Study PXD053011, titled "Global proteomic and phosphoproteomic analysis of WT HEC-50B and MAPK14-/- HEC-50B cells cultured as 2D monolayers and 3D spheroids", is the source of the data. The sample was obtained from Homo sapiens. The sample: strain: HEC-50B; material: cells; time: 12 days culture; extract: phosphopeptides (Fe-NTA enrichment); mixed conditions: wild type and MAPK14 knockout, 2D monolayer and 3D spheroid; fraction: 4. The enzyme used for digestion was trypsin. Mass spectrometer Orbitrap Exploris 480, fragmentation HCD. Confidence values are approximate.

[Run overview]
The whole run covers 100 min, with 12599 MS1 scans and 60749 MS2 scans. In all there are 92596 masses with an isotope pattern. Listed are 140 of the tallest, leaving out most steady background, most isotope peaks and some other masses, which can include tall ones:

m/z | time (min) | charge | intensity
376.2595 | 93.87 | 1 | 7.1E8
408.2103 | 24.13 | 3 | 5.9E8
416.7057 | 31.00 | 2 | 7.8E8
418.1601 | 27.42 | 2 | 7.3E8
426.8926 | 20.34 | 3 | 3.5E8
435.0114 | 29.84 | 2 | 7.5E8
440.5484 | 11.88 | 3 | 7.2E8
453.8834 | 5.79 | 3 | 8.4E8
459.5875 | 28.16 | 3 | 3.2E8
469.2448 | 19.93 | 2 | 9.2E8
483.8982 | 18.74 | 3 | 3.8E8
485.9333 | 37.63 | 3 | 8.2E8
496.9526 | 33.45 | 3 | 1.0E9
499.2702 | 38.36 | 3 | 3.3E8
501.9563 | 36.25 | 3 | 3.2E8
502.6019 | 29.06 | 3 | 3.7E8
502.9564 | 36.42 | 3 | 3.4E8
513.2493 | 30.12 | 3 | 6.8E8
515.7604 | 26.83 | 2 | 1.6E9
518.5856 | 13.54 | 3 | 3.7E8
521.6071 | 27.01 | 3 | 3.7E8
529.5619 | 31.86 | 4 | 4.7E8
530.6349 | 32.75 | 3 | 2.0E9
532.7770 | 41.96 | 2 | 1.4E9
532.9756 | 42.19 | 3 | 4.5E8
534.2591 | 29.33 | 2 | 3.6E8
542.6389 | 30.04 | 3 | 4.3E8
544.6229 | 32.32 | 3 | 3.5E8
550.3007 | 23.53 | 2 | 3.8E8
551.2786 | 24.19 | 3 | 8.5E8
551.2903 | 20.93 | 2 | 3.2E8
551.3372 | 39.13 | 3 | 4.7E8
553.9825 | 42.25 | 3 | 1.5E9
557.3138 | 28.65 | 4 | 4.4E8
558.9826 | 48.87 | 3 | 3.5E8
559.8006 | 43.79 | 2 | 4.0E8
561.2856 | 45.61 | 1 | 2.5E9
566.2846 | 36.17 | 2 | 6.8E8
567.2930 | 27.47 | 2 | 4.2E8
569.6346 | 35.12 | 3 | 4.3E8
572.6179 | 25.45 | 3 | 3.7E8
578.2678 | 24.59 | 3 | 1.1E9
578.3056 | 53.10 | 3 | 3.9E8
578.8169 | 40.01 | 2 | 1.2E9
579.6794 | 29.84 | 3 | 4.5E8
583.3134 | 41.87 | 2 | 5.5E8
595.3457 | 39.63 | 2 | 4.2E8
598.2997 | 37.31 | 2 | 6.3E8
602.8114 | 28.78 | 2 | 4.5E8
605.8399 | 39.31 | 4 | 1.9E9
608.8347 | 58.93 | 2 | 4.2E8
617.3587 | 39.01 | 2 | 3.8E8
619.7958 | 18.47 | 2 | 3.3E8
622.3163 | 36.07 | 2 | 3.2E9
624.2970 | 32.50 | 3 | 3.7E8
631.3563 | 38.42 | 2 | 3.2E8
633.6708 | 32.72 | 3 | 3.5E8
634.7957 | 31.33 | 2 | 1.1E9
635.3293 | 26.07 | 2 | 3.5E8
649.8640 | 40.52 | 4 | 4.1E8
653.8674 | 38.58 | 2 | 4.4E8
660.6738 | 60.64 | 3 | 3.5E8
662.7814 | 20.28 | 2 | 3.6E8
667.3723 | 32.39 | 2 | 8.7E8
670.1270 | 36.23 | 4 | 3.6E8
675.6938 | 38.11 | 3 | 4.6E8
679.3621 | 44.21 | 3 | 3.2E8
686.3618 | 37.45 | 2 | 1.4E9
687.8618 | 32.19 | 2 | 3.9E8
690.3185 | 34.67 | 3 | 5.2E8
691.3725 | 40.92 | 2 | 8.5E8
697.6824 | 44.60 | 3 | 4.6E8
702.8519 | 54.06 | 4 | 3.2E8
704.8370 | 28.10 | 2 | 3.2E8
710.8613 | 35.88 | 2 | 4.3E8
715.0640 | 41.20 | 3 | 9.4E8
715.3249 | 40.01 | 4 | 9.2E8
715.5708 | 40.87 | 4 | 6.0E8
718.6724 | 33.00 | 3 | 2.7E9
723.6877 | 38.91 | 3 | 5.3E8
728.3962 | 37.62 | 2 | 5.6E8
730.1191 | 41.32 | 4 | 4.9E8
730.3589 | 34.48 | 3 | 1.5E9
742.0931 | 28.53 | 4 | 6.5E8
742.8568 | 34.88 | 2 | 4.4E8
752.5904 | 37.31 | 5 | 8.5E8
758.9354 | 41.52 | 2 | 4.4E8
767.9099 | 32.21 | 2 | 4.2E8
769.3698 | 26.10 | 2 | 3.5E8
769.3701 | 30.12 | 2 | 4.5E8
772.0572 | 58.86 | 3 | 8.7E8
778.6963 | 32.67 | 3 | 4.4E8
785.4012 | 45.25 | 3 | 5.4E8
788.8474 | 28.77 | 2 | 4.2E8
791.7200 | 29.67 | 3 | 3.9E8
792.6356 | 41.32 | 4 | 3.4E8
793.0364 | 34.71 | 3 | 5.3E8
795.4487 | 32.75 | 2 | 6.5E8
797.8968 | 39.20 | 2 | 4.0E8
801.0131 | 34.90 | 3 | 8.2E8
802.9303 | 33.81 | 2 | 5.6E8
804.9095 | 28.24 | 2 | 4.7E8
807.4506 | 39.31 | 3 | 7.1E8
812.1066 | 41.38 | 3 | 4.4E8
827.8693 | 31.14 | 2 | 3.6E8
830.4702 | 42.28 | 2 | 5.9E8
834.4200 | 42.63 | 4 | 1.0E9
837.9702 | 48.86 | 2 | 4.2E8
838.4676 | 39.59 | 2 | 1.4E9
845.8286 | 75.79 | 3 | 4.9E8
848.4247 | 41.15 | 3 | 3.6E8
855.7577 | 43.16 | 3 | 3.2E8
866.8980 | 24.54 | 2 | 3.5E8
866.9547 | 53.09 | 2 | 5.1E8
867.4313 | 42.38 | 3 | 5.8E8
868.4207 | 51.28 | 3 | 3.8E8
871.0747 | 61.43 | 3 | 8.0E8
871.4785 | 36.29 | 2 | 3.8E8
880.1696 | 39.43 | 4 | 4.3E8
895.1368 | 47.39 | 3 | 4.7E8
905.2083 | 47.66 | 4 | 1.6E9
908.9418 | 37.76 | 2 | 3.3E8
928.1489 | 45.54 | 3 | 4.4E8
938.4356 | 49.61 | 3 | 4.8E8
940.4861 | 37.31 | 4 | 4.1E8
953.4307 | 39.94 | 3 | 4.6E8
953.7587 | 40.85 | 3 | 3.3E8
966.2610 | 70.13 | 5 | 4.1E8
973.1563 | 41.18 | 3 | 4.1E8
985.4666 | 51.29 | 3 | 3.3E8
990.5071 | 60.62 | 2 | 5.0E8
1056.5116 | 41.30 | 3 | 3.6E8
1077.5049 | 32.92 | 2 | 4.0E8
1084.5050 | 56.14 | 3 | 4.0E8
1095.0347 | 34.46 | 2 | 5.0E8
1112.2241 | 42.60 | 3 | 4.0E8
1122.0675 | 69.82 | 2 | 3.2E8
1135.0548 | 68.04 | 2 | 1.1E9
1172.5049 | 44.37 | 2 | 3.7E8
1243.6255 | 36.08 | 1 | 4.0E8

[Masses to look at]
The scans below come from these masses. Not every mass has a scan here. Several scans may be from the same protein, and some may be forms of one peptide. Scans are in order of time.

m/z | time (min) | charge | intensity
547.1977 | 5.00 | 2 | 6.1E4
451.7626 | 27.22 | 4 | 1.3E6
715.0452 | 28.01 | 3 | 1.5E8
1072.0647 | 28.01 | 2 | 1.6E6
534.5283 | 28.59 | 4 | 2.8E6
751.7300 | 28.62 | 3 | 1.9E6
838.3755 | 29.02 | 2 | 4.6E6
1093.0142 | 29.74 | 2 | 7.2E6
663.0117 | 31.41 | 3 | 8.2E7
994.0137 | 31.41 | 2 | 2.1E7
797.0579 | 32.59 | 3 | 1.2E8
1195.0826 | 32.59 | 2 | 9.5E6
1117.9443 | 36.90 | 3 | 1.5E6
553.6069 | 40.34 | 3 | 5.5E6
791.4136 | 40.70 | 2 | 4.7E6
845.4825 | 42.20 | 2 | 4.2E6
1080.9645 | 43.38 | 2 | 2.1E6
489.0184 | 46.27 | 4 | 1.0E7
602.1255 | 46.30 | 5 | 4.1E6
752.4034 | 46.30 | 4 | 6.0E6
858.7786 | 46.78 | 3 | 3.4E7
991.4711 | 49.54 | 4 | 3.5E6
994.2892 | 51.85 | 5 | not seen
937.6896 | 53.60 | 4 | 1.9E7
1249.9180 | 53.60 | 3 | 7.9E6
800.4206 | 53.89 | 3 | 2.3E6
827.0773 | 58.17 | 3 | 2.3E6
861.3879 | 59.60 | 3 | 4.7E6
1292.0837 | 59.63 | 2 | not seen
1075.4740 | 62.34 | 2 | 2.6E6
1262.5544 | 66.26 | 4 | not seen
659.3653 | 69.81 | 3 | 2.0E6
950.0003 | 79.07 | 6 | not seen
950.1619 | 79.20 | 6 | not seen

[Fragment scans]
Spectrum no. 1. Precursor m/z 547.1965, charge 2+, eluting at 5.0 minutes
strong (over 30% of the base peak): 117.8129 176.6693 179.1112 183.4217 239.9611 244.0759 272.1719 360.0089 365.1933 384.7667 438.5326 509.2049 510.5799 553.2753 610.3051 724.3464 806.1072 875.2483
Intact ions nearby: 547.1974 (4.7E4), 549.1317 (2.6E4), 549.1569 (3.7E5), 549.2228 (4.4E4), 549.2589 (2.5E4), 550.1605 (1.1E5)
Proposed sequence: [Acetyl]-S[Phospho]C[Carbamidomethyl]NGGSHPR (99%)
Marked peaks: y2 272.1719 | y7 724.3464 | y6 610.3051 | y5 553.2753

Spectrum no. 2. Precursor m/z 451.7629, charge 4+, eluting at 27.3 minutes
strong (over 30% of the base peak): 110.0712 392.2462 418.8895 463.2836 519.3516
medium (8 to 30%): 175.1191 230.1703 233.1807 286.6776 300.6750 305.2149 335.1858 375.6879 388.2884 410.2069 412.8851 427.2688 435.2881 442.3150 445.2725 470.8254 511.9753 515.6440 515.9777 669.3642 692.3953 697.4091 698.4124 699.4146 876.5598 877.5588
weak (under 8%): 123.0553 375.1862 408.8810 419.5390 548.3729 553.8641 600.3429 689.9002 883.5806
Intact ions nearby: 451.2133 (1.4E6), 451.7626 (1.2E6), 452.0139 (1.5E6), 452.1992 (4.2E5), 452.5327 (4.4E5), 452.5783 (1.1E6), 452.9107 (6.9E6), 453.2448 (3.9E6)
Proposed sequence: [TMTpro]-SAHS[Phospho]PGK[TMTpro]K[TMTpro] (99%)
Marked peaks: imm(H) 110.0712 | b2 463.2836 | b1 392.2462 | y4++ 519.3516 | tag ion 305.2149 | b4-H3PO4++ 335.1858 | p-H3PO4++++ 427.2688 | y3++ 470.8254 | b3++ 300.6750 | a2 435.2881 | b4-H3PO4 669.3642 | b2-H2O 445.2725 | y2++ 442.3150 | y5-H3PO4++ 553.8641 | b3 600.3429

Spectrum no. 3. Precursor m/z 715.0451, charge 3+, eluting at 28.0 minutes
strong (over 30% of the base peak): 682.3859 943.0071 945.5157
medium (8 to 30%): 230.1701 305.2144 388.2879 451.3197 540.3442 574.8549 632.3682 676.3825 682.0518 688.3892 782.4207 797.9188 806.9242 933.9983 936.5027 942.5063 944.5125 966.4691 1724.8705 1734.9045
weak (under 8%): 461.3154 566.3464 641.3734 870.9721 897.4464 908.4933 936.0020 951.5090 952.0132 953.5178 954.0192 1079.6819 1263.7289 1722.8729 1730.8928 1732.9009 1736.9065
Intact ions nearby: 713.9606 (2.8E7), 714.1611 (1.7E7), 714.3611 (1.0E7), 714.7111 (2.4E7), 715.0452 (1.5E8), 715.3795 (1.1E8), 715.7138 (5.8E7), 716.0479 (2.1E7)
Proposed sequence: [TMTpro]-RK[TMTpro]ADS[Phospho]DSEDK[TMTpro] (99%)
Marked peaks: p-H3PO4+++ 682.3859 | b4++ 540.3442 | b6-H3PO4++ 632.3682 | b9-H3PO4++ 797.9188 | y4 782.4207 | y1 451.3197 | y6-H3PO4 966.4691 | b5-H3PO4++ 574.8549 | tag ion 305.2144 | y2 566.3464 | b4 1079.6819 | b1 461.3154 | y5 897.4464 | b6-H3PO4 1263.7289

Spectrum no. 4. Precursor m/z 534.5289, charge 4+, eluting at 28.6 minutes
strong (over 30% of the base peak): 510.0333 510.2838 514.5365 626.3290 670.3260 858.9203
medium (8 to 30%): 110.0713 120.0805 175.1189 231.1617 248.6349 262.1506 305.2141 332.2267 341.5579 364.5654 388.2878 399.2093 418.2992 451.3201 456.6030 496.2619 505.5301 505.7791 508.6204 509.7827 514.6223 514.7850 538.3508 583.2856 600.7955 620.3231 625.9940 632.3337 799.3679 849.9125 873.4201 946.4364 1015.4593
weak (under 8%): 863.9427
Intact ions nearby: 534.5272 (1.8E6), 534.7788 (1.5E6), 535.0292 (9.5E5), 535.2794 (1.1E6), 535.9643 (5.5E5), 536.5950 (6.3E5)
Proposed sequence: [TMTpro]-RK[TMTpro]ES[Phospho]FESSPHSR (99%)
Marked peaks: p-H3PO4++++ 510.0333 | p-H3PO4++++ 13C 510.2838 | y6 670.3260 | y1 175.1189 | y4 496.2619 | y8 946.4364 | b3+++ 341.5579 | tag ion 305.2141 | imm(F) 120.0805 | y9-H3PO4 1015.4593 | imm(H) 110.0713 | y4++ 248.6349 | y7 799.3679 | y2 262.1506 | y3 399.2093 | b1++ 231.1617

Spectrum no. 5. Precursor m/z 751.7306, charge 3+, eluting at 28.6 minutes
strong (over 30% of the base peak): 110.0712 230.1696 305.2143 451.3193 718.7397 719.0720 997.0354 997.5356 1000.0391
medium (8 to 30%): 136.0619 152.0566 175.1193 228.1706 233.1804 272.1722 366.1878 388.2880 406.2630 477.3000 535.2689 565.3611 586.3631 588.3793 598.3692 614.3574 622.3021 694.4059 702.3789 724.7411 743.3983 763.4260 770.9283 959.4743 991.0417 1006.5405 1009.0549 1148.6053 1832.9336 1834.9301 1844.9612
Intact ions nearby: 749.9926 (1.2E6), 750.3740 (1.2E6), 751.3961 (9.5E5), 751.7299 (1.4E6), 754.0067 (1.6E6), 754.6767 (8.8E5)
Proposed sequence: [TMTpro]-TAHETDK[TMTpro]S[Phospho]EGGK[TMTpro] picked at isotope +1 (99%)
Marked peaks: p-H3PO4+++ 13C 719.0720 | p-H3PO4+++ 718.7397 | imm(H) 110.0712 | y1 451.3193 | tag ion 305.2143 | b6 959.4743 | y3 565.3611 | b1 406.2630 | b4 743.3983 | y6-H3PO4++ 598.3692 | b2 477.3000 | b3 614.3574 | y5-H3PO4 763.4260 | y4 694.4059 | y9-H3PO4++ 770.9283 | a3 586.3631

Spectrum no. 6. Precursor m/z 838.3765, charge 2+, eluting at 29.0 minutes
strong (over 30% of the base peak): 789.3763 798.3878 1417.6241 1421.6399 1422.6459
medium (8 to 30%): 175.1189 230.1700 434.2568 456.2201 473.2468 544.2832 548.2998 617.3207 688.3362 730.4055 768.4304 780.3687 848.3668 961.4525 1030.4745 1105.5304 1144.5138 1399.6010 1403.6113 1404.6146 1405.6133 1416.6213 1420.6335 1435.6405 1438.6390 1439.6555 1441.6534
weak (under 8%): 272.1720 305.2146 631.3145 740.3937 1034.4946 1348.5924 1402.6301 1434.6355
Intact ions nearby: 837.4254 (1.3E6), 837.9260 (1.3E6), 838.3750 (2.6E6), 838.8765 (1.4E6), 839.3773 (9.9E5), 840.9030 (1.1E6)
Proposed sequence: [TMTpro]-ENS[Phospho]LC[Carbamidomethyl]GSAPNSR (99%)
Marked peaks: y9 961.4525 | y4 473.2468 | b1 434.2568 | y11-H3PO4 1144.5138 | y4-NH3 456.2201 | b3-H3PO4 617.3207 | y8 848.3668 | y7 688.3362 | y10-H3PO4 1030.4745 | b2 548.2998 | y5 544.2832 | y1 175.1189 | b8-H3PO4 1105.5304 | b4-H3PO4 730.4055 | y6 631.3145 | tag ion 305.2146 | b7-H3PO4 1034.4946

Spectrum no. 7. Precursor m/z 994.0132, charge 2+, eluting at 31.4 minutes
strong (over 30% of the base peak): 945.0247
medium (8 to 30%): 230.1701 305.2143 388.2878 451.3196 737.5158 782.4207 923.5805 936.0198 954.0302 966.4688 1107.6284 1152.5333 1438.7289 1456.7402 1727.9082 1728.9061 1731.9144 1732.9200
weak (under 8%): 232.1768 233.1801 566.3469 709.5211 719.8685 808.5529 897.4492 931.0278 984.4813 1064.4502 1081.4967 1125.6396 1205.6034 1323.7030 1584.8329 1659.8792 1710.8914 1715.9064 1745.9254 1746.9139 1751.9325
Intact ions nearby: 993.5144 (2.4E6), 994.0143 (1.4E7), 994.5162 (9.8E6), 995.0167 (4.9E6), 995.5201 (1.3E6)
Relative to scan 3, the neutral mass is about 156.10 Da lighter. The peaks in common include scan 3's y1, y2, y4 and y5. Shifted by that mass: that scan's b4 to 923.5805 (b3 here).
Proposed sequence: [TMTpro]-K[TMTpro]ADS[Phospho]DSEDK[TMTpro] (99%)
Marked peaks: p-H3PO4++ 945.0247 | b1 737.5158 | b3 923.5805 | y1 451.3196 | y4 782.4207 | b5-H3PO4 1107.6284 | b8-H3PO4 1438.7289 | tag ion 305.2143 | y8-H3PO4 1152.5333 | y6-H3PO4 966.4688 | b2 808.5529 | y2 566.3469 | y5 897.4492 | a1 709.5211 | y7-H3PO4 1081.4967 | y6 1064.4502 | b7-H3PO4 1323.7030 | b5 1205.6034 | b8-H3PO4++ 719.8685

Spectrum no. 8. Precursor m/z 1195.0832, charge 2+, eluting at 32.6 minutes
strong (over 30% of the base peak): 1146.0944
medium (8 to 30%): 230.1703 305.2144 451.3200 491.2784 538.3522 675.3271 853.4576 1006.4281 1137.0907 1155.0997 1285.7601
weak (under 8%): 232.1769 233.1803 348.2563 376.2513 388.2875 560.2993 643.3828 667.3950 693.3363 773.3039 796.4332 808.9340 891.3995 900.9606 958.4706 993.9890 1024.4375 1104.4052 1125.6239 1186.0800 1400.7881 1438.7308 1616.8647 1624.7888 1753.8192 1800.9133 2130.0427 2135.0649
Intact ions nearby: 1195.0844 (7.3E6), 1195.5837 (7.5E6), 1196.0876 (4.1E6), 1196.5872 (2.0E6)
Proposed sequence: [TMTpro]-ADS[Phospho]DSEDK[TMTpro]GEESK[TMTpro] (99%)
Marked peaks: p-H3PO4++ 1146.0944 | y6 1285.7601 | b2 491.2784 | b4-H3PO4 675.3271 | b7-H3PO4 1006.4281 | y2 538.3522 | tag ion 305.2144 | y5 853.4576 | y1 451.3200 | y9 1616.8647 | b1 376.2513 | y3 667.3950 | b3-H3PO4 560.2993 | y9++ 808.9340 | y11-H3PO4++ 900.9606 | y7 1400.7881 | b7 1104.4052 | y6++ 643.3828 | b4 773.3039 | y11-H3PO4 1800.9133 | b6-H3PO4 891.3995 | a1 348.2563 | b8-H3PO4 1438.7308 | b10-H3PO4 1624.7888 | p-H2O++ 1186.0800 | y12-H3PO4++ 958.4706 | y4 796.4332

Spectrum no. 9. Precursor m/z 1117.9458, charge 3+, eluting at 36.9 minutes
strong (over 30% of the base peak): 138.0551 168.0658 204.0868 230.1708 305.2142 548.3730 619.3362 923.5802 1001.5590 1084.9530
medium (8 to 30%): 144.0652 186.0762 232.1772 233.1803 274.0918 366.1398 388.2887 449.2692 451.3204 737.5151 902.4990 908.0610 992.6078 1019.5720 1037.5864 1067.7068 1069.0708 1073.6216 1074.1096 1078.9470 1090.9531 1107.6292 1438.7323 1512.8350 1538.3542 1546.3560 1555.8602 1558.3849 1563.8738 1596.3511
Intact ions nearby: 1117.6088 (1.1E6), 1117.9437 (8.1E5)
Proposed sequence: [TMTpro]-K[TMTpro]ADS[Phospho]DSEDK[TMTpro]GEESK[TMTpro]PK[TMTpro] picked at isotope +1 (90%); alternatively [TMTpro]-K[TMTpro]ADSDS[Phospho]EDK[TMTpro]GEESK[TMTpro]PK[TMTpro] picked at isotope +1 (5%)
Marked peaks (first sequence): y2 548.3730 | p-H3PO4+++ 1084.9530 | tag ion 305.2142 | b3 923.5802 | y8++ 908.0610 | b5-H3PO4 1107.6292 | y1 451.3204 | b1 737.5151 | b8-H3PO4 1438.7323 | y11++ 1073.6216 | y4 1067.7068 | b4-H3PO4 992.6078

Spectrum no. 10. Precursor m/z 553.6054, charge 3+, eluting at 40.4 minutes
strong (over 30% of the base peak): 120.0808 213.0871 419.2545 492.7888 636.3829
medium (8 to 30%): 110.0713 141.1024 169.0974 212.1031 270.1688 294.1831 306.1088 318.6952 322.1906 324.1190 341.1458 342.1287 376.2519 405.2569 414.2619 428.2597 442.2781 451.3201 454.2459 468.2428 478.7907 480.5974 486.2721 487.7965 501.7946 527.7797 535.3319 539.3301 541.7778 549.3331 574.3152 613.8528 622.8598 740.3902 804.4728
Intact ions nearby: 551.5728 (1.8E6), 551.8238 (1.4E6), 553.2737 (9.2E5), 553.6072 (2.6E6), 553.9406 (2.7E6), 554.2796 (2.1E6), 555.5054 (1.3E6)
Proposed sequence: unknown

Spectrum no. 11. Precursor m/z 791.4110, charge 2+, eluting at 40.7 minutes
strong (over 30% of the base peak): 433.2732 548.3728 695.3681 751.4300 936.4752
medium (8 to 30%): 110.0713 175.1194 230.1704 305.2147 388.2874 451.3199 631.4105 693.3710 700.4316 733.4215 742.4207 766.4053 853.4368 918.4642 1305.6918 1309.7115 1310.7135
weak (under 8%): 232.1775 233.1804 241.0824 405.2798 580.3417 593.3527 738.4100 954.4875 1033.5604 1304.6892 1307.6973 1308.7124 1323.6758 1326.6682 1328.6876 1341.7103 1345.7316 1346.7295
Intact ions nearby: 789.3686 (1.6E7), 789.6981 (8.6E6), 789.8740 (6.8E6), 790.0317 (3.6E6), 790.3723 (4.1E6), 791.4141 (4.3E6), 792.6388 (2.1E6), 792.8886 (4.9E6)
Proposed sequence: [TMTpro]-QFDAST[Phospho]PK[TMTpro] (99%)
Marked peaks: y2 548.3728 | b6-H3PO4 936.4752 | b3 695.3681 | b1 433.2732 | b4 766.4053 | tag ion 305.2147 | y3-H3PO4 631.4105 | y1 451.3199 | p-H3PO4++ 742.4207 | b5 853.4368 | a1 405.2798 | a4 738.4100 | b2 580.3417

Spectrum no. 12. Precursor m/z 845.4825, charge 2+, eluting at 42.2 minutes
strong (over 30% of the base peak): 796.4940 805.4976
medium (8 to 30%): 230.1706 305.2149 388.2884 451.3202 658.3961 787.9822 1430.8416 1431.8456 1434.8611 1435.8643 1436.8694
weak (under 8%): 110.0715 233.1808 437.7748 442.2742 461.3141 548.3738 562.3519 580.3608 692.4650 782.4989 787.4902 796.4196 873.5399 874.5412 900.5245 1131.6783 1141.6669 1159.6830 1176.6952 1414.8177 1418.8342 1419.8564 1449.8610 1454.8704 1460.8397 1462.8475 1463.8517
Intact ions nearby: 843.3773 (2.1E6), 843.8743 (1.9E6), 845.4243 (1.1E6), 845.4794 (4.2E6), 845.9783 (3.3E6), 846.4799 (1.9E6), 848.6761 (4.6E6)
Proposed sequence: [TMTpro]-RQS[Phospho]LELQK[TMTpro] (99%)
Marked peaks: p-H3PO4++ 796.4940 | y1 451.3202 | tag ion 305.2149 | b3-H3PO4 658.3961 | b1 461.3141 | y3 692.4650 | b7-H3PO4 1141.6669 | b5-H3PO4 900.5245 | y2-NH3 562.3519 | y7-H3PO4 1131.6783

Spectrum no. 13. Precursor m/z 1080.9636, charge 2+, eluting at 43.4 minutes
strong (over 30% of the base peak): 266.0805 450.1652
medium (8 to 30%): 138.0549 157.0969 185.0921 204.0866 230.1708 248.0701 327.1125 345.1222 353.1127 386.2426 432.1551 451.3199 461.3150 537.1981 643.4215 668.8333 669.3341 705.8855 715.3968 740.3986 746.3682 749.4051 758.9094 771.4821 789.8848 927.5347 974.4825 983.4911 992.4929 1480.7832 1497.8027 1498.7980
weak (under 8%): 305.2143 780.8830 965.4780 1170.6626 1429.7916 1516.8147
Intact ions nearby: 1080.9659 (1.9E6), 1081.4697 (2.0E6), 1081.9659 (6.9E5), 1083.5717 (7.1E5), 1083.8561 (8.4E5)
Proposed sequence: [TMTpro]-RLS[Phospho]QSSLES[Phospho]ATSPSC[Carbamidomethyl]S (35%); alternatively [TMTpro]-RLS[Phospho]QSSLESATS[Phospho]PSC[Carbamidomethyl]S (20%); alternatively [TMTpro]-RLS[Phospho]QSS[Phospho]LESATSPSC[Carbamidomethyl]S (10%); alternatively [TMTpro]-RLS[Phospho]QSSLESAT[Phospho]SPSC[Carbamidomethyl]S (10%); alternatively something else (25%)
Marked peaks (first sequence): y4 450.1652 | y2 266.0805 | y2-H2O 248.0701 | int PSC[Carbamidomethyl]-H2O 327.1125 | b3-H3PO4 643.4215 | int SP 185.0921 | b1 461.3150 | y5 537.1981 | y3 353.1127 | y4-H2O 432.1551 | b4-H3PO4 771.4821 | int PSC[Carbamidomethyl] 345.1222 | int SP-CO 157.0969 | tag ion 305.2143

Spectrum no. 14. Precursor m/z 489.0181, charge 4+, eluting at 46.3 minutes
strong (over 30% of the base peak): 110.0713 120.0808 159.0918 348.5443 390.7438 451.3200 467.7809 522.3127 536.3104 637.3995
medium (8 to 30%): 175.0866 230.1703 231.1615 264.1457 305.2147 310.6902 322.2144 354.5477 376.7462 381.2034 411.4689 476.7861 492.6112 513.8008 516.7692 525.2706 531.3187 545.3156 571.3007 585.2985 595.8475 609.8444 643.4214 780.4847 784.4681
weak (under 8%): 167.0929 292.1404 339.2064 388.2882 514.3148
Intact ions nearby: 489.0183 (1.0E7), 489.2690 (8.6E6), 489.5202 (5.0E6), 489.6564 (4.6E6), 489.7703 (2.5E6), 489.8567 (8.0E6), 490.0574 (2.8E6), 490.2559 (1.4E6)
Proposed sequence: [TMTpro]-RLS[Phospho]HPGHFWK[TMTpro] (99%)
Marked peaks: y1 451.3200 | imm(F) 120.0808 | imm(H) 110.0713 | y2 637.3995 | b7-H3PO4++ 536.3104 | b4-H3PO4++ 390.7438 | b6-H3PO4++ 467.7809 | imm(W) 159.0918 | b3-H3PO4++ 322.2144 | y3 784.4681 | b6++ 516.7692 | tag ion 305.2147 | y2-NH3++ 310.6902 | b1++ 231.1615 | b4-H3PO4 780.4847 | b7++ 585.2985 | b3-H3PO4 643.4214 | b8-H3PO4++ 609.8444 | int HPG 292.1404

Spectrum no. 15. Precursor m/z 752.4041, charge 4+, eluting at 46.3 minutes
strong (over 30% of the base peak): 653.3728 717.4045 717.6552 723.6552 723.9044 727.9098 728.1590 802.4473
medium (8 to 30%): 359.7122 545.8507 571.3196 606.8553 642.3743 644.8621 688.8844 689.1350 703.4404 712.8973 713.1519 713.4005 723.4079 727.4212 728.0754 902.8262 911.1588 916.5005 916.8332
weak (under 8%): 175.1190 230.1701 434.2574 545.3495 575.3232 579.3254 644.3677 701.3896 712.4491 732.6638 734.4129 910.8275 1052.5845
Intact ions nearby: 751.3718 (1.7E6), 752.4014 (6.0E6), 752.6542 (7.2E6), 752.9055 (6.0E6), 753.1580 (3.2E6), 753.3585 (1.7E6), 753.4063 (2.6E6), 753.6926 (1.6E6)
Proposed sequence: [TMTpro]-EAGRPGVLQAPPGS[Phospho]PRPLDRPEGLR (90%)
Marked peaks: p-H3PO4++++ 13C 728.1590 | p-H3PO4++++ 727.9098 | b14-H3PO4++ 802.4473 | y11++ 653.3728 | y11-NH3++ 644.8621 | y6 727.4212 | y5 571.3196 | b10++ 642.3743 | b4++ 359.7122 | b9++ 606.8553 | b1 434.2574 | y1 175.1190 | int PRPLD 579.3254 | y11-H2O++ 644.3677 | y9 1052.5845 | b4-NH3 701.3896

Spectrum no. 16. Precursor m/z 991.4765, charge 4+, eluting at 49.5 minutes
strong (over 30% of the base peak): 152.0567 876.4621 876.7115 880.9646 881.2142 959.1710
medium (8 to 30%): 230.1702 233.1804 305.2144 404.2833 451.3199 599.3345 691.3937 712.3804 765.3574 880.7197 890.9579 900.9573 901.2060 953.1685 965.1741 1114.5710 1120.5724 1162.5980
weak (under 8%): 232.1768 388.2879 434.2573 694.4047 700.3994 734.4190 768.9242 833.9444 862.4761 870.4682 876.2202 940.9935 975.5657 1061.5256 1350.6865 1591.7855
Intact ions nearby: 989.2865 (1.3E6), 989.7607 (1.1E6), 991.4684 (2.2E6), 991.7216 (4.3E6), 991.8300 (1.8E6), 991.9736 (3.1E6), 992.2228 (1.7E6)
Proposed sequence: not identified

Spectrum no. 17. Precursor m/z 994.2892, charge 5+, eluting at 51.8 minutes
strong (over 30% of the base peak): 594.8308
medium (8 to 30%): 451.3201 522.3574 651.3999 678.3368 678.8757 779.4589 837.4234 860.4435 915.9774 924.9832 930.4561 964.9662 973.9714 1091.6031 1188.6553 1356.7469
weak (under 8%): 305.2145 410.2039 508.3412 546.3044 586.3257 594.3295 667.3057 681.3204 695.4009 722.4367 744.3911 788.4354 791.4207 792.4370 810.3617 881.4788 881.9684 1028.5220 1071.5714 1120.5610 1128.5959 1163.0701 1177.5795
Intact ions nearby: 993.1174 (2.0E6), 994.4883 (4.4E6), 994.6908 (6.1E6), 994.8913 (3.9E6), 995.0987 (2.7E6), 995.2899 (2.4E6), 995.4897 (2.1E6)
Proposed sequence: unassigned

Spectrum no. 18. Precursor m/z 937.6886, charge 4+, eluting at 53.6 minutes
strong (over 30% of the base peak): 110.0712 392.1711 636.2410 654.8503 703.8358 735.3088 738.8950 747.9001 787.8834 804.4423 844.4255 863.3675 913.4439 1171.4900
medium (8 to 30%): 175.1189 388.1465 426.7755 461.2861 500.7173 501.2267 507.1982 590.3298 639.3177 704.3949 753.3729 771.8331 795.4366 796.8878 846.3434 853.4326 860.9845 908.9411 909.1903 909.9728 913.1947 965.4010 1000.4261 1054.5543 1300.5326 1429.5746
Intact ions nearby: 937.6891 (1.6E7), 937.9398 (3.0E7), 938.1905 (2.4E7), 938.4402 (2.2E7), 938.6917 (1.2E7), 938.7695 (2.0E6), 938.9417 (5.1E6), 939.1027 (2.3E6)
Proposed sequence: [TMTpro]-K[TMTpro]DS[Phospho]EEEVSLLGSQDIEEGNHQVEDGC[Carbamidomethyl]R (99%)
Marked peaks: y3 392.1711 | b8-H2O++ 787.8834 | y6 735.3088 | b8-H3PO4++ 747.9001 | y7 863.3675 | p-H3PO4++++ 13C 913.4439 | y5 636.2410 | b9-H3PO4++ 804.4423 | b6-H3PO4++ 654.8503 | b9-H2O++ 844.4255 | y10 1171.4900 | b6++ 703.8358 | imm(H) 110.0712 | b7++ 753.3729 | y8 1000.4261 | y4 507.1982 | b2++ 426.7755 | p-H3PO4++++ 913.1947 | b10-H3PO4++ 860.9845 | y12 1429.5746 | y11 1300.5326 | b14-H3PO4++ 1054.5543 | y8++ 500.7173 | y1 175.1189 | b8++ 796.8878 | b3-H3PO4++ 461.2861 | b9++ 853.4326 | b5++ 639.3177 | b5-H3PO4++ 590.3298 | y13++ 771.8331 | y7-NH3 846.3434 | b10++ 909.9728 | y17++ 965.4010 | int GSQD 388.1465

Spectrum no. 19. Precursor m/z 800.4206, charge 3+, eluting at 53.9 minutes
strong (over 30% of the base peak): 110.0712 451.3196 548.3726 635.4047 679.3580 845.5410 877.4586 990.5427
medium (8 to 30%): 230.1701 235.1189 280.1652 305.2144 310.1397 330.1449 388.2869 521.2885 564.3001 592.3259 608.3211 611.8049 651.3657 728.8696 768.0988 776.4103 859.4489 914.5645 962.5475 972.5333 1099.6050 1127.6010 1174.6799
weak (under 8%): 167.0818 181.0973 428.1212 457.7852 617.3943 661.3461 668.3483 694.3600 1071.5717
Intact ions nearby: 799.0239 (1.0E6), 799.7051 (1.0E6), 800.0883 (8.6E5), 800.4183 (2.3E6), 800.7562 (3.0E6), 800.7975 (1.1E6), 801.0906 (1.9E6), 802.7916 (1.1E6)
Proposed sequence: [TMTpro]-SESAPTLHPYS[Phospho]PLSPK[TMTpro] (99%)
Marked peaks: y2 548.3726 | imm(H) 110.0712 | b4 679.3580 | b7 990.5427 | y3 635.4047 | b6 877.4586 | y1 451.3196 | y5 845.5410 | b3 608.3211 | b8 1127.6010 | b5 776.4103 | b7-H2O 972.5333 | b6-H2O 859.4489 | a7 962.5475 | tag ion 305.2144 | y8-H3PO4 1174.6799 | b8++ 564.3001 | y6-H3PO4 914.5645 | b2 521.2885 | a4 651.3657 | b11-H3PO4++ 728.8696 | a8 1099.6050 | int HP 235.1189 | int PYS[Phospho] 428.1212 | y3-H2O 617.3943 | b4-H2O 661.3461 | b10++ 694.3600 | y6-H3PO4++ 457.7852

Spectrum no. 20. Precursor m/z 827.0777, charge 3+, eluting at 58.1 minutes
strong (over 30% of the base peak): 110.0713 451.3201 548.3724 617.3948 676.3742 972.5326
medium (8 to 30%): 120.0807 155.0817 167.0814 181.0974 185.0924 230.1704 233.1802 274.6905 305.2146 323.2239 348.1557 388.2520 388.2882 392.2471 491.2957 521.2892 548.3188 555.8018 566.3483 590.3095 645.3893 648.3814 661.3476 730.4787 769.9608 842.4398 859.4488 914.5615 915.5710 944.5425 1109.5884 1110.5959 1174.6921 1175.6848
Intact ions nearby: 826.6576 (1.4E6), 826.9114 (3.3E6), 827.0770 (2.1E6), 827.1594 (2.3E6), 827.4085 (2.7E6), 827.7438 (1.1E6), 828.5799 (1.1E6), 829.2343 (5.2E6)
Relative to scan 19, this peptide measures about 79.97 Da heavier. Shared peaks include that scan's b2, y1 and y2.
Proposed sequence: [TMTpro]-SES[Phospho]APTLHPYSPLS[Phospho]PK[TMTpro] (90%); alternatively [TMTpro]-SESAPT[Phospho]LHPYSPLS[Phospho]PK[TMTpro] (10%)
Marked peaks (first sequence): y2 548.3724 | imm(H) 110.0713 | y1 451.3201 | b7-H3PO4 972.5326 | y3-H3PO4 617.3948 | b4-H3PO4 661.3476 | tag ion 305.2146 | b6-H3PO4 859.4488 | int SP-H2O 167.0814 | b3-H3PO4 590.3095 | b8-H3PO4 13C 1110.5959 | b8-H3PO4 1109.5884 | y6-H3PO4 13C 915.5710 | y6-H3PO4 914.5615 | b2 521.2892 | int SP 185.0924 | y2++ 274.6905 | int PYS 348.1557 | b1 392.2471 | y4-H3PO4 730.4787

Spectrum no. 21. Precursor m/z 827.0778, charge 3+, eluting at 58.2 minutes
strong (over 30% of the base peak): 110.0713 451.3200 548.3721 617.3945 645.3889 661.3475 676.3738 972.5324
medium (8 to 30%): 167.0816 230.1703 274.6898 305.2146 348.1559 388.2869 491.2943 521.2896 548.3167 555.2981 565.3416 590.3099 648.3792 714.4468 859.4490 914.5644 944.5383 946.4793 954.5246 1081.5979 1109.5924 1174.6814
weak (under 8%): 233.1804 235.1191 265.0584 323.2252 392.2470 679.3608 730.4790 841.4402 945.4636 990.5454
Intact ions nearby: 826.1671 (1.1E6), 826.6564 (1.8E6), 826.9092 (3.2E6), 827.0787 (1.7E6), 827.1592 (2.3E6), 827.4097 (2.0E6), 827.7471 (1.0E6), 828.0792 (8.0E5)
Same precursor as scan 20 and at about the same time. A modification may sit on another residue here, which would move the fragments between the two sites. Recurring here: that scan's b1, b2, y1, y2 and y2++.
Proposed sequence: [TMTpro]-SESAPT[Phospho]LHPYSPLS[Phospho]PK[TMTpro] (50%); alternatively [TMTpro]-SES[Phospho]APTLHPYSPLS[Phospho]PK[TMTpro] (45%)
Marked peaks (first sequence): y2 548.3721 | imm(H) 110.0713 | b7-H3PO4 972.5324 | y1 451.3200 | b4-H2O 661.3475 | y3-H3PO4 617.3945 | b6-H3PO4 859.4490 | y8-H3PO4 1174.6814 | tag ion 305.2146 | b3-H2O 590.3099 | b8-H3PO4 1109.5924 | y6-H3PO4 914.5644 | b8-H3PO4++ 555.2981 | int PYS 348.1559 | y2++ 274.6898 | b2 521.2896 | y4-H3PO4 730.4790 | int S[Phospho]P 265.0584 | int HP 235.1191 | b4 679.3608 | b1 392.2470

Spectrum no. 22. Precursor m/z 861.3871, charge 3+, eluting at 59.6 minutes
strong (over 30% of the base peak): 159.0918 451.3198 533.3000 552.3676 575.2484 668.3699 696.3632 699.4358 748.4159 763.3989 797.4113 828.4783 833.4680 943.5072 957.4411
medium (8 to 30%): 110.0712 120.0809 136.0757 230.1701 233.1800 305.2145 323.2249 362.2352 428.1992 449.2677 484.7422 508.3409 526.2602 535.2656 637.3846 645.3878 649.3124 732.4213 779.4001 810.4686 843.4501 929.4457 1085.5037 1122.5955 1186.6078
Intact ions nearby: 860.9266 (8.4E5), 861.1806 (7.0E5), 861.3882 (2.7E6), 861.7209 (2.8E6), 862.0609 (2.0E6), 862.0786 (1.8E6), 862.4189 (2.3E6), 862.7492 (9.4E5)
Proposed sequence: [TMTpro]-GGGGYTC[Carbamidomethyl]QS[Phospho]GSGWDEFTK[TMTpro] (55%); alternatively [TMTpro]-GGGGYTC[Carbamidomethyl]QSGS[Phospho]GWDEFTK[TMTpro] (40%)
Marked peaks (first sequence): y1 451.3198 | y2 552.3676 | b5 696.3632 | b6 797.4113 | y3 699.4358 | y5 943.5072 | b4 533.3000 | b7 957.4411 | imm(W) 159.0918 | y4 828.4783 | a5 668.3699 | tag ion 305.2145 | a7 929.4457 | b6-H2O 779.4001 | b8 1085.5037 | y4-H2O 810.4686 | imm(Y) 136.0757 | y7 1186.6078 | imm(F) 120.0809 | b1 362.2352

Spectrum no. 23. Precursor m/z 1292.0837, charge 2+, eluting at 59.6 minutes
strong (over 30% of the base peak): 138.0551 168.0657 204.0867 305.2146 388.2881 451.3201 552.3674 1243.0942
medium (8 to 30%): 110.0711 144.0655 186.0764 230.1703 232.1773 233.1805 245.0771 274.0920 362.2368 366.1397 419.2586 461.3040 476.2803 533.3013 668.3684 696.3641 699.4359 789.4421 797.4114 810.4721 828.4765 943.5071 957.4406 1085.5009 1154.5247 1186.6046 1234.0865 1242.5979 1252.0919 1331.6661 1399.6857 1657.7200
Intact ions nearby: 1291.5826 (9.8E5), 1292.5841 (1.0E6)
Proposed sequence: [TMTpro]-GGGGYTC[Carbamidomethyl]QS[Phospho]GSGWDEFTK[TMTpro] picked at isotope +1 (60%); alternatively [TMTpro]-GGGGYTC[Carbamidomethyl]QSGS[Phospho]GWDEFTK[TMTpro] picked at isotope +1 (40%)
Marked peaks (first sequence): y1 451.3201 | p-H3PO4++ 13C 1243.0942 | tag ion 305.2146 | y2 552.3674 | y4 828.4765 | b5 696.3641 | b6 797.4114 | y3 699.4359 | a5 668.3684 | b9-H3PO4 1154.5247 | b4 533.3013 | y5 943.5071 | b1 362.2368 | b7 957.4406 | b2 419.2586 | y7 1186.6046 | y4-H2O 810.4721 | b3 476.2803 | b8 1085.5009 | y10-H3PO4 1399.6857 | p-H3PO4++ 1242.5979

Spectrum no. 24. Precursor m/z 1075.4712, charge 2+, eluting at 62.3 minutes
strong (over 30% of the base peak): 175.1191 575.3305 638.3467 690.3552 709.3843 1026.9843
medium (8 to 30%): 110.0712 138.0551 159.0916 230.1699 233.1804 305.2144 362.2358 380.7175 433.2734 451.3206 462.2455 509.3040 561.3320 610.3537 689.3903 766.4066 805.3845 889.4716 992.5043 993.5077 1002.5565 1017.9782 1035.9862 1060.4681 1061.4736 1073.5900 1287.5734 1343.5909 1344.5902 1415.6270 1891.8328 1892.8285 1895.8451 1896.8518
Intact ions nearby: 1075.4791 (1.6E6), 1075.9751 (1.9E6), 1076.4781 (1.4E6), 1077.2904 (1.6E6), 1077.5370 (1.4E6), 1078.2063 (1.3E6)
Proposed sequence: [TMTpro]-GFEAGPEAS[Phospho]DDDLWTR (99%)
Marked peaks: y4 575.3305 | b3 638.3467 | y5 690.3552 | b4 709.3843 | y1 175.1191 | b5 766.4066 | y6 805.3845 | tag ion 305.2144 | b1 362.2358 | y9-H3PO4 13C 1061.4736 | y12-H3PO4 13C 1344.5902 | y9-H3PO4 1060.4681 | imm(W) 159.0916 | b2 509.3040 | b7 13C 993.5077 | y12-H3PO4 1343.5909 | b7 992.5043 | y3 462.2455 | a3 610.3537

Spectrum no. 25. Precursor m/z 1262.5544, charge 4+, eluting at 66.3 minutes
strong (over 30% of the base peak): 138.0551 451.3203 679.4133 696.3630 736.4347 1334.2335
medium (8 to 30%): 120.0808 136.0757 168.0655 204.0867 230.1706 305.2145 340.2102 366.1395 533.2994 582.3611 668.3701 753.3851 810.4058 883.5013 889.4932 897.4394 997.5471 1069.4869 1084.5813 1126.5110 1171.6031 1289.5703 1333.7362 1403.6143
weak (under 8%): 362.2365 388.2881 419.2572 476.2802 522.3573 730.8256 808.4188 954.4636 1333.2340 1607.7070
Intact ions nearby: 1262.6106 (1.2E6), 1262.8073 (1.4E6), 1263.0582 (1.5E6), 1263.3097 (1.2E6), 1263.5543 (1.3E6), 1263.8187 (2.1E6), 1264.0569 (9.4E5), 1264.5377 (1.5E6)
Proposed sequence: not identified

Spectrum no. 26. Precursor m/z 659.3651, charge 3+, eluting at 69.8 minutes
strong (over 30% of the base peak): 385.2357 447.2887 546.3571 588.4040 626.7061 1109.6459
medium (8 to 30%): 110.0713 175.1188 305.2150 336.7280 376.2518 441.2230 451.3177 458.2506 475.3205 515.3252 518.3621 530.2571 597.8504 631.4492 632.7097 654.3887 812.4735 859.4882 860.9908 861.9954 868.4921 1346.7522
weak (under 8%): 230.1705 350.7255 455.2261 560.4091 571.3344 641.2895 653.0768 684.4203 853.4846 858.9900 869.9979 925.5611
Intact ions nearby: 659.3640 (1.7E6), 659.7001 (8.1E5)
Proposed sequence: [TMTpro]-ARPAS[Phospho]PSLQLLPWR (99%)
Marked peaks: b5-H3PO4++ 385.2357 | p-H3PO4+++ 626.7061 | y9 1109.6459 | b1 376.2518 | y1 175.1188 | y3 458.2506 | y12-H3PO4 1346.7522 | y3-NH3 441.2230 | b9-H3PO4++ 597.8504 | b10-H3PO4++ 654.3887 | tag ion 305.2150 | y6 812.4735 | b2-NH3 515.3252 | y4 571.3344 | y5 684.4203 | y7 925.5611 | b4++ 350.7255

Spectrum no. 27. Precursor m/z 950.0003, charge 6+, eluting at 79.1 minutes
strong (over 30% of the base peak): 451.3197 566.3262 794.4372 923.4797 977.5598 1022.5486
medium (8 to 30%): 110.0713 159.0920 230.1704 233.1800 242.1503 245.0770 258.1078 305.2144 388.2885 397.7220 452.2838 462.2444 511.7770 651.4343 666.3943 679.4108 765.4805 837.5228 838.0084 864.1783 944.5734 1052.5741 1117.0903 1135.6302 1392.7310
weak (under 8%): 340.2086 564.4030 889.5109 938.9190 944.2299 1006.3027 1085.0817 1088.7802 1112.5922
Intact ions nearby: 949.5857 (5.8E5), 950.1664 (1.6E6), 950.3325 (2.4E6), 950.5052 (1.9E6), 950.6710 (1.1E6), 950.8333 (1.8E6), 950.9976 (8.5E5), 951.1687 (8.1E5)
Proposed sequence: [TMTpro]-FNIDEVLQEWEAEHGK[TMTpro]EETNGPSNQK[TMTpro]PVK[TMTpro]S[Phospho]PDNSIK[TMTpro] (80%); alternatively [TMTpro]-FNIDEVLQEWEAEHGK[TMTpro]EETNGPS[Phospho]NQK[TMTpro]PVK[TMTpro]SPDNSIK[TMTpro] (5%); alternatively something else (15%)
Marked peaks (first sequence): b5 923.4797 | b6 1022.5486 | b4 794.4372 | b2 566.3262 | y6 977.5598 | y1 451.3197 | b3 679.4108 | y4 765.4805 | b7 1135.6302 | int DE 245.0770 | tag ion 305.2144 | b1 452.2838 | y10-H3PO4++ 838.0084 | imm(W) 159.0920 | y3 651.4343 | imm(H) 110.0713 | b9 1392.7310 | int QE 258.1078 | int LQ 242.1503 | y2 564.4030

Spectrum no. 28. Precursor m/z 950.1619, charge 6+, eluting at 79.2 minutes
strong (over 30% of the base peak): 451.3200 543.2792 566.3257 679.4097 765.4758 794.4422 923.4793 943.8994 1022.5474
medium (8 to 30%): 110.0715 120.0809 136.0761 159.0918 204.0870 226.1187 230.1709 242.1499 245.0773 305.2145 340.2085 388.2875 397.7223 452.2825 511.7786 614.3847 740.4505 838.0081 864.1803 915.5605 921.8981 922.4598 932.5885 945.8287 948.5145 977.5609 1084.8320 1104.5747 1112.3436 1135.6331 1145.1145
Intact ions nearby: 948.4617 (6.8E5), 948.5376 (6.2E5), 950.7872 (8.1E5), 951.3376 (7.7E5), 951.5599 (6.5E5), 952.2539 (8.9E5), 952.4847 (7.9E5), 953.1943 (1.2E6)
Proposed sequence: [TMTpro]-FNIDEVLQEWEAEHGK[TMTpro]EETNGPSNQK[TMTpro]PVK[TMTpro]S[Phospho]PDNSIK[TMTpro] picked at isotope +1 (45%); alternatively [TMTpro]-FNIDEVLQEWEAEHGK[TMTpro]EET[Phospho]N[Deamidated]GPSNQK[TMTpro]PVK[TMTpro]SPDNSIK[TMTpro] (25%); alternatively [TMTpro]-FNIDEVLQEWEAEHGK[TMTpro]EET[Phospho]NGPSN[Deamidated]QK[TMTpro]PVK[TMTpro]SPDNSIK[TMTpro] (5%); alternatively [TMTpro]-FNIDEVLQEWEAEHGK[TMTpro]EETNGPS[Phospho]NQK[TMTpro]PVK[TMTpro]SPDNSIK[TMTpro] picked at isotope +1 (5%); alternatively something else (20%)
Marked peaks (first sequence): b5 923.4793 | y1 451.3200 | b6 1022.5474 | b4 794.4422 | b2 566.3257 | b3 679.4097 | y4 765.4758 | y6 977.5609 | b7 1135.6331 | tag ion 305.2145 | int DE 245.0773 | imm(F) 120.0809 | imm(H) 110.0715 | y10-H3PO4++ 838.0081 | imm(W) 159.0918 | b1 452.2825 | int LQ 242.1499

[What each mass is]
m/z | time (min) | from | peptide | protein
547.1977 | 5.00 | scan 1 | [Acetyl]-S[Phospho]C[Carbamidomethyl]NGGSHPR | DSP
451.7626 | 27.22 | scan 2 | [TMTpro]-SAHS[Phospho]PGK[TMTpro]K[TMTpro] | TNRC18
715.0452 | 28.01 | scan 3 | [TMTpro]-RK[TMTpro]ADS[Phospho]DSEDK[TMTpro] | CBX1
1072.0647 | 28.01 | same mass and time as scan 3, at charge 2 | [TMTpro]-RK[TMTpro]ADS[Phospho]DSEDK[TMTpro] | CBX1
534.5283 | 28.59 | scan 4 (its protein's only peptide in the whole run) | [TMTpro]-RK[TMTpro]ES[Phospho]FESSPHSR | KCNK5 (rests on one peptide)
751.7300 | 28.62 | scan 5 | [TMTpro]-TAHETDK[TMTpro]S[Phospho]EGGK[TMTpro] picked at isotope +1 | CBX1
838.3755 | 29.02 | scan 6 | [TMTpro]-ENS[Phospho]LC[Carbamidomethyl]GSAPNSR | ERCC6L
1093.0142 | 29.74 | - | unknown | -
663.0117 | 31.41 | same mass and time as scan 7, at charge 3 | [TMTpro]-K[TMTpro]ADS[Phospho]DSEDK[TMTpro] | CBX1
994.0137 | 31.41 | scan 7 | [TMTpro]-K[TMTpro]ADS[Phospho]DSEDK[TMTpro] | CBX1
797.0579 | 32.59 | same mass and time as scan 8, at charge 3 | [TMTpro]-ADS[Phospho]DSEDK[TMTpro]GEESK[TMTpro] | CBX1
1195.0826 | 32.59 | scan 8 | [TMTpro]-ADS[Phospho]DSEDK[TMTpro]GEESK[TMTpro] | CBX1
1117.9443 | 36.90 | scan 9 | [TMTpro]-K[TMTpro]ADS[Phospho]DSEDK[TMTpro]GEESK[TMTpro]PK[TMTpro] picked at isotope +1 (site uncertain) | CBX1
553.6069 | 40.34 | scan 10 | unknown | -
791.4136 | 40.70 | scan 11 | [TMTpro]-QFDAST[Phospho]PK[TMTpro] | ERCC6L
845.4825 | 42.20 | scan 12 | [TMTpro]-RQS[Phospho]LELQK[TMTpro] | BAZ1B
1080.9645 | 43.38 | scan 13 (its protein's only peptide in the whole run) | [TMTpro]-RLS[Phospho]QSSLES[Phospho]ATSPSC[Carbamidomethyl]S (only a guess) | RIMS3, if the peptide is right (rests on one peptide)
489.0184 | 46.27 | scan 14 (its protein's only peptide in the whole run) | [TMTpro]-RLS[Phospho]HPGHFWK[TMTpro] | KSR1 (or a close relative) (rests on one peptide)
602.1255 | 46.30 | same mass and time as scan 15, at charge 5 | [TMTpro]-EAGRPGVLQAPPGS[Phospho]PRPLDRPEGLR | TNRC18
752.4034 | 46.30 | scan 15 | [TMTpro]-EAGRPGVLQAPPGS[Phospho]PRPLDRPEGLR | TNRC18
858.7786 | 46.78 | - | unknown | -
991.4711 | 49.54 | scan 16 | unknown | -
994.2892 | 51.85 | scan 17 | unknown | -
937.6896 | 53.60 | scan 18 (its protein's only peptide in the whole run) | [TMTpro]-K[TMTpro]DS[Phospho]EEEVSLLGSQDIEEGNHQVEDGC[Carbamidomethyl]R | ATP6V0A2 (rests on one peptide)
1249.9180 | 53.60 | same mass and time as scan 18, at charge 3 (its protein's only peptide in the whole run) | [TMTpro]-K[TMTpro]DS[Phospho]EEEVSLLGSQDIEEGNHQVEDGC[Carbamidomethyl]R | ATP6V0A2 (rests on one peptide)
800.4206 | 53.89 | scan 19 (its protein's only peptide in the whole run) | [TMTpro]-SESAPTLHPYS[Phospho]PLSPK[TMTpro] | PPP1R13L (rests on one peptide)
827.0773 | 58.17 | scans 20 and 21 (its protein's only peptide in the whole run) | [TMTpro]-SES[Phospho]APTLHPYSPLS[Phospho]PK[TMTpro] (site uncertain) | PPP1R13L (rests on one peptide)
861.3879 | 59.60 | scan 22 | [TMTpro]-GGGGYTC[Carbamidomethyl]QS[Phospho]GSGWDEFTK[TMTpro] (site uncertain) | DSP
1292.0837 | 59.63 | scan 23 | [TMTpro]-GGGGYTC[Carbamidomethyl]QS[Phospho]GSGWDEFTK[TMTpro] picked at isotope +1 (site uncertain) | DSP
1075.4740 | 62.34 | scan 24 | [TMTpro]-GFEAGPEAS[Phospho]DDDLWTR | TNRC18
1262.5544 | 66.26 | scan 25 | unknown | -
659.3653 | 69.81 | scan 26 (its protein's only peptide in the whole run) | [TMTpro]-ARPAS[Phospho]PSLQLLPWR | PPP1R13L (rests on one peptide)
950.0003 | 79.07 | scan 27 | [TMTpro]-FNIDEVLQEWEAEHGK[TMTpro]EETNGPSNQK[TMTpro]PVK[TMTpro]S[Phospho]PDNSIK[TMTpro] (site uncertain) | RCOR1
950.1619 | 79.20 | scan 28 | [TMTpro]-FNIDEVLQEWEAEHGK[TMTpro]EETNGPSNQK[TMTpro]PVK[TMTpro]S[Phospho]PDNSIK[TMTpro] picked at isotope +1 (modification uncertain) | RCOR1

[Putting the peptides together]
- Scans 1, 22 and 23: 2 peptides of Desmoplakin (DSP, P15924). These scans cover residues 2-10 and 168-185 of its 2871 residues.
- Scans 2, 15 and 24: 3 peptides of Trinucleotide repeat-containing gene 18 protein (TNRC18, O15417). These scans cover residues 403-427, 1981-1996 and 2713-2720 of its 2968 residues.
- Scans 3, 5, 7, 8 and 9: 5 peptides of Chromobox protein homolog 1 (CBX1, P83916). These scans cover residues 73-101 of its 185 residues.
- Scans 6 and 11: 2 peptides of DNA excision repair protein ERCC-6-like (ERCC6L, Q2NKX8). These scans cover residues 978-989 and 1058-1065 of its 1250 residues.
- Scans 19, 20, 21 and 26: 2 peptides of RelA-associated inhibitor (PPP1R13L, Q8WUF5). These scans cover residues 100-115 and 276-289 of its 828 residues.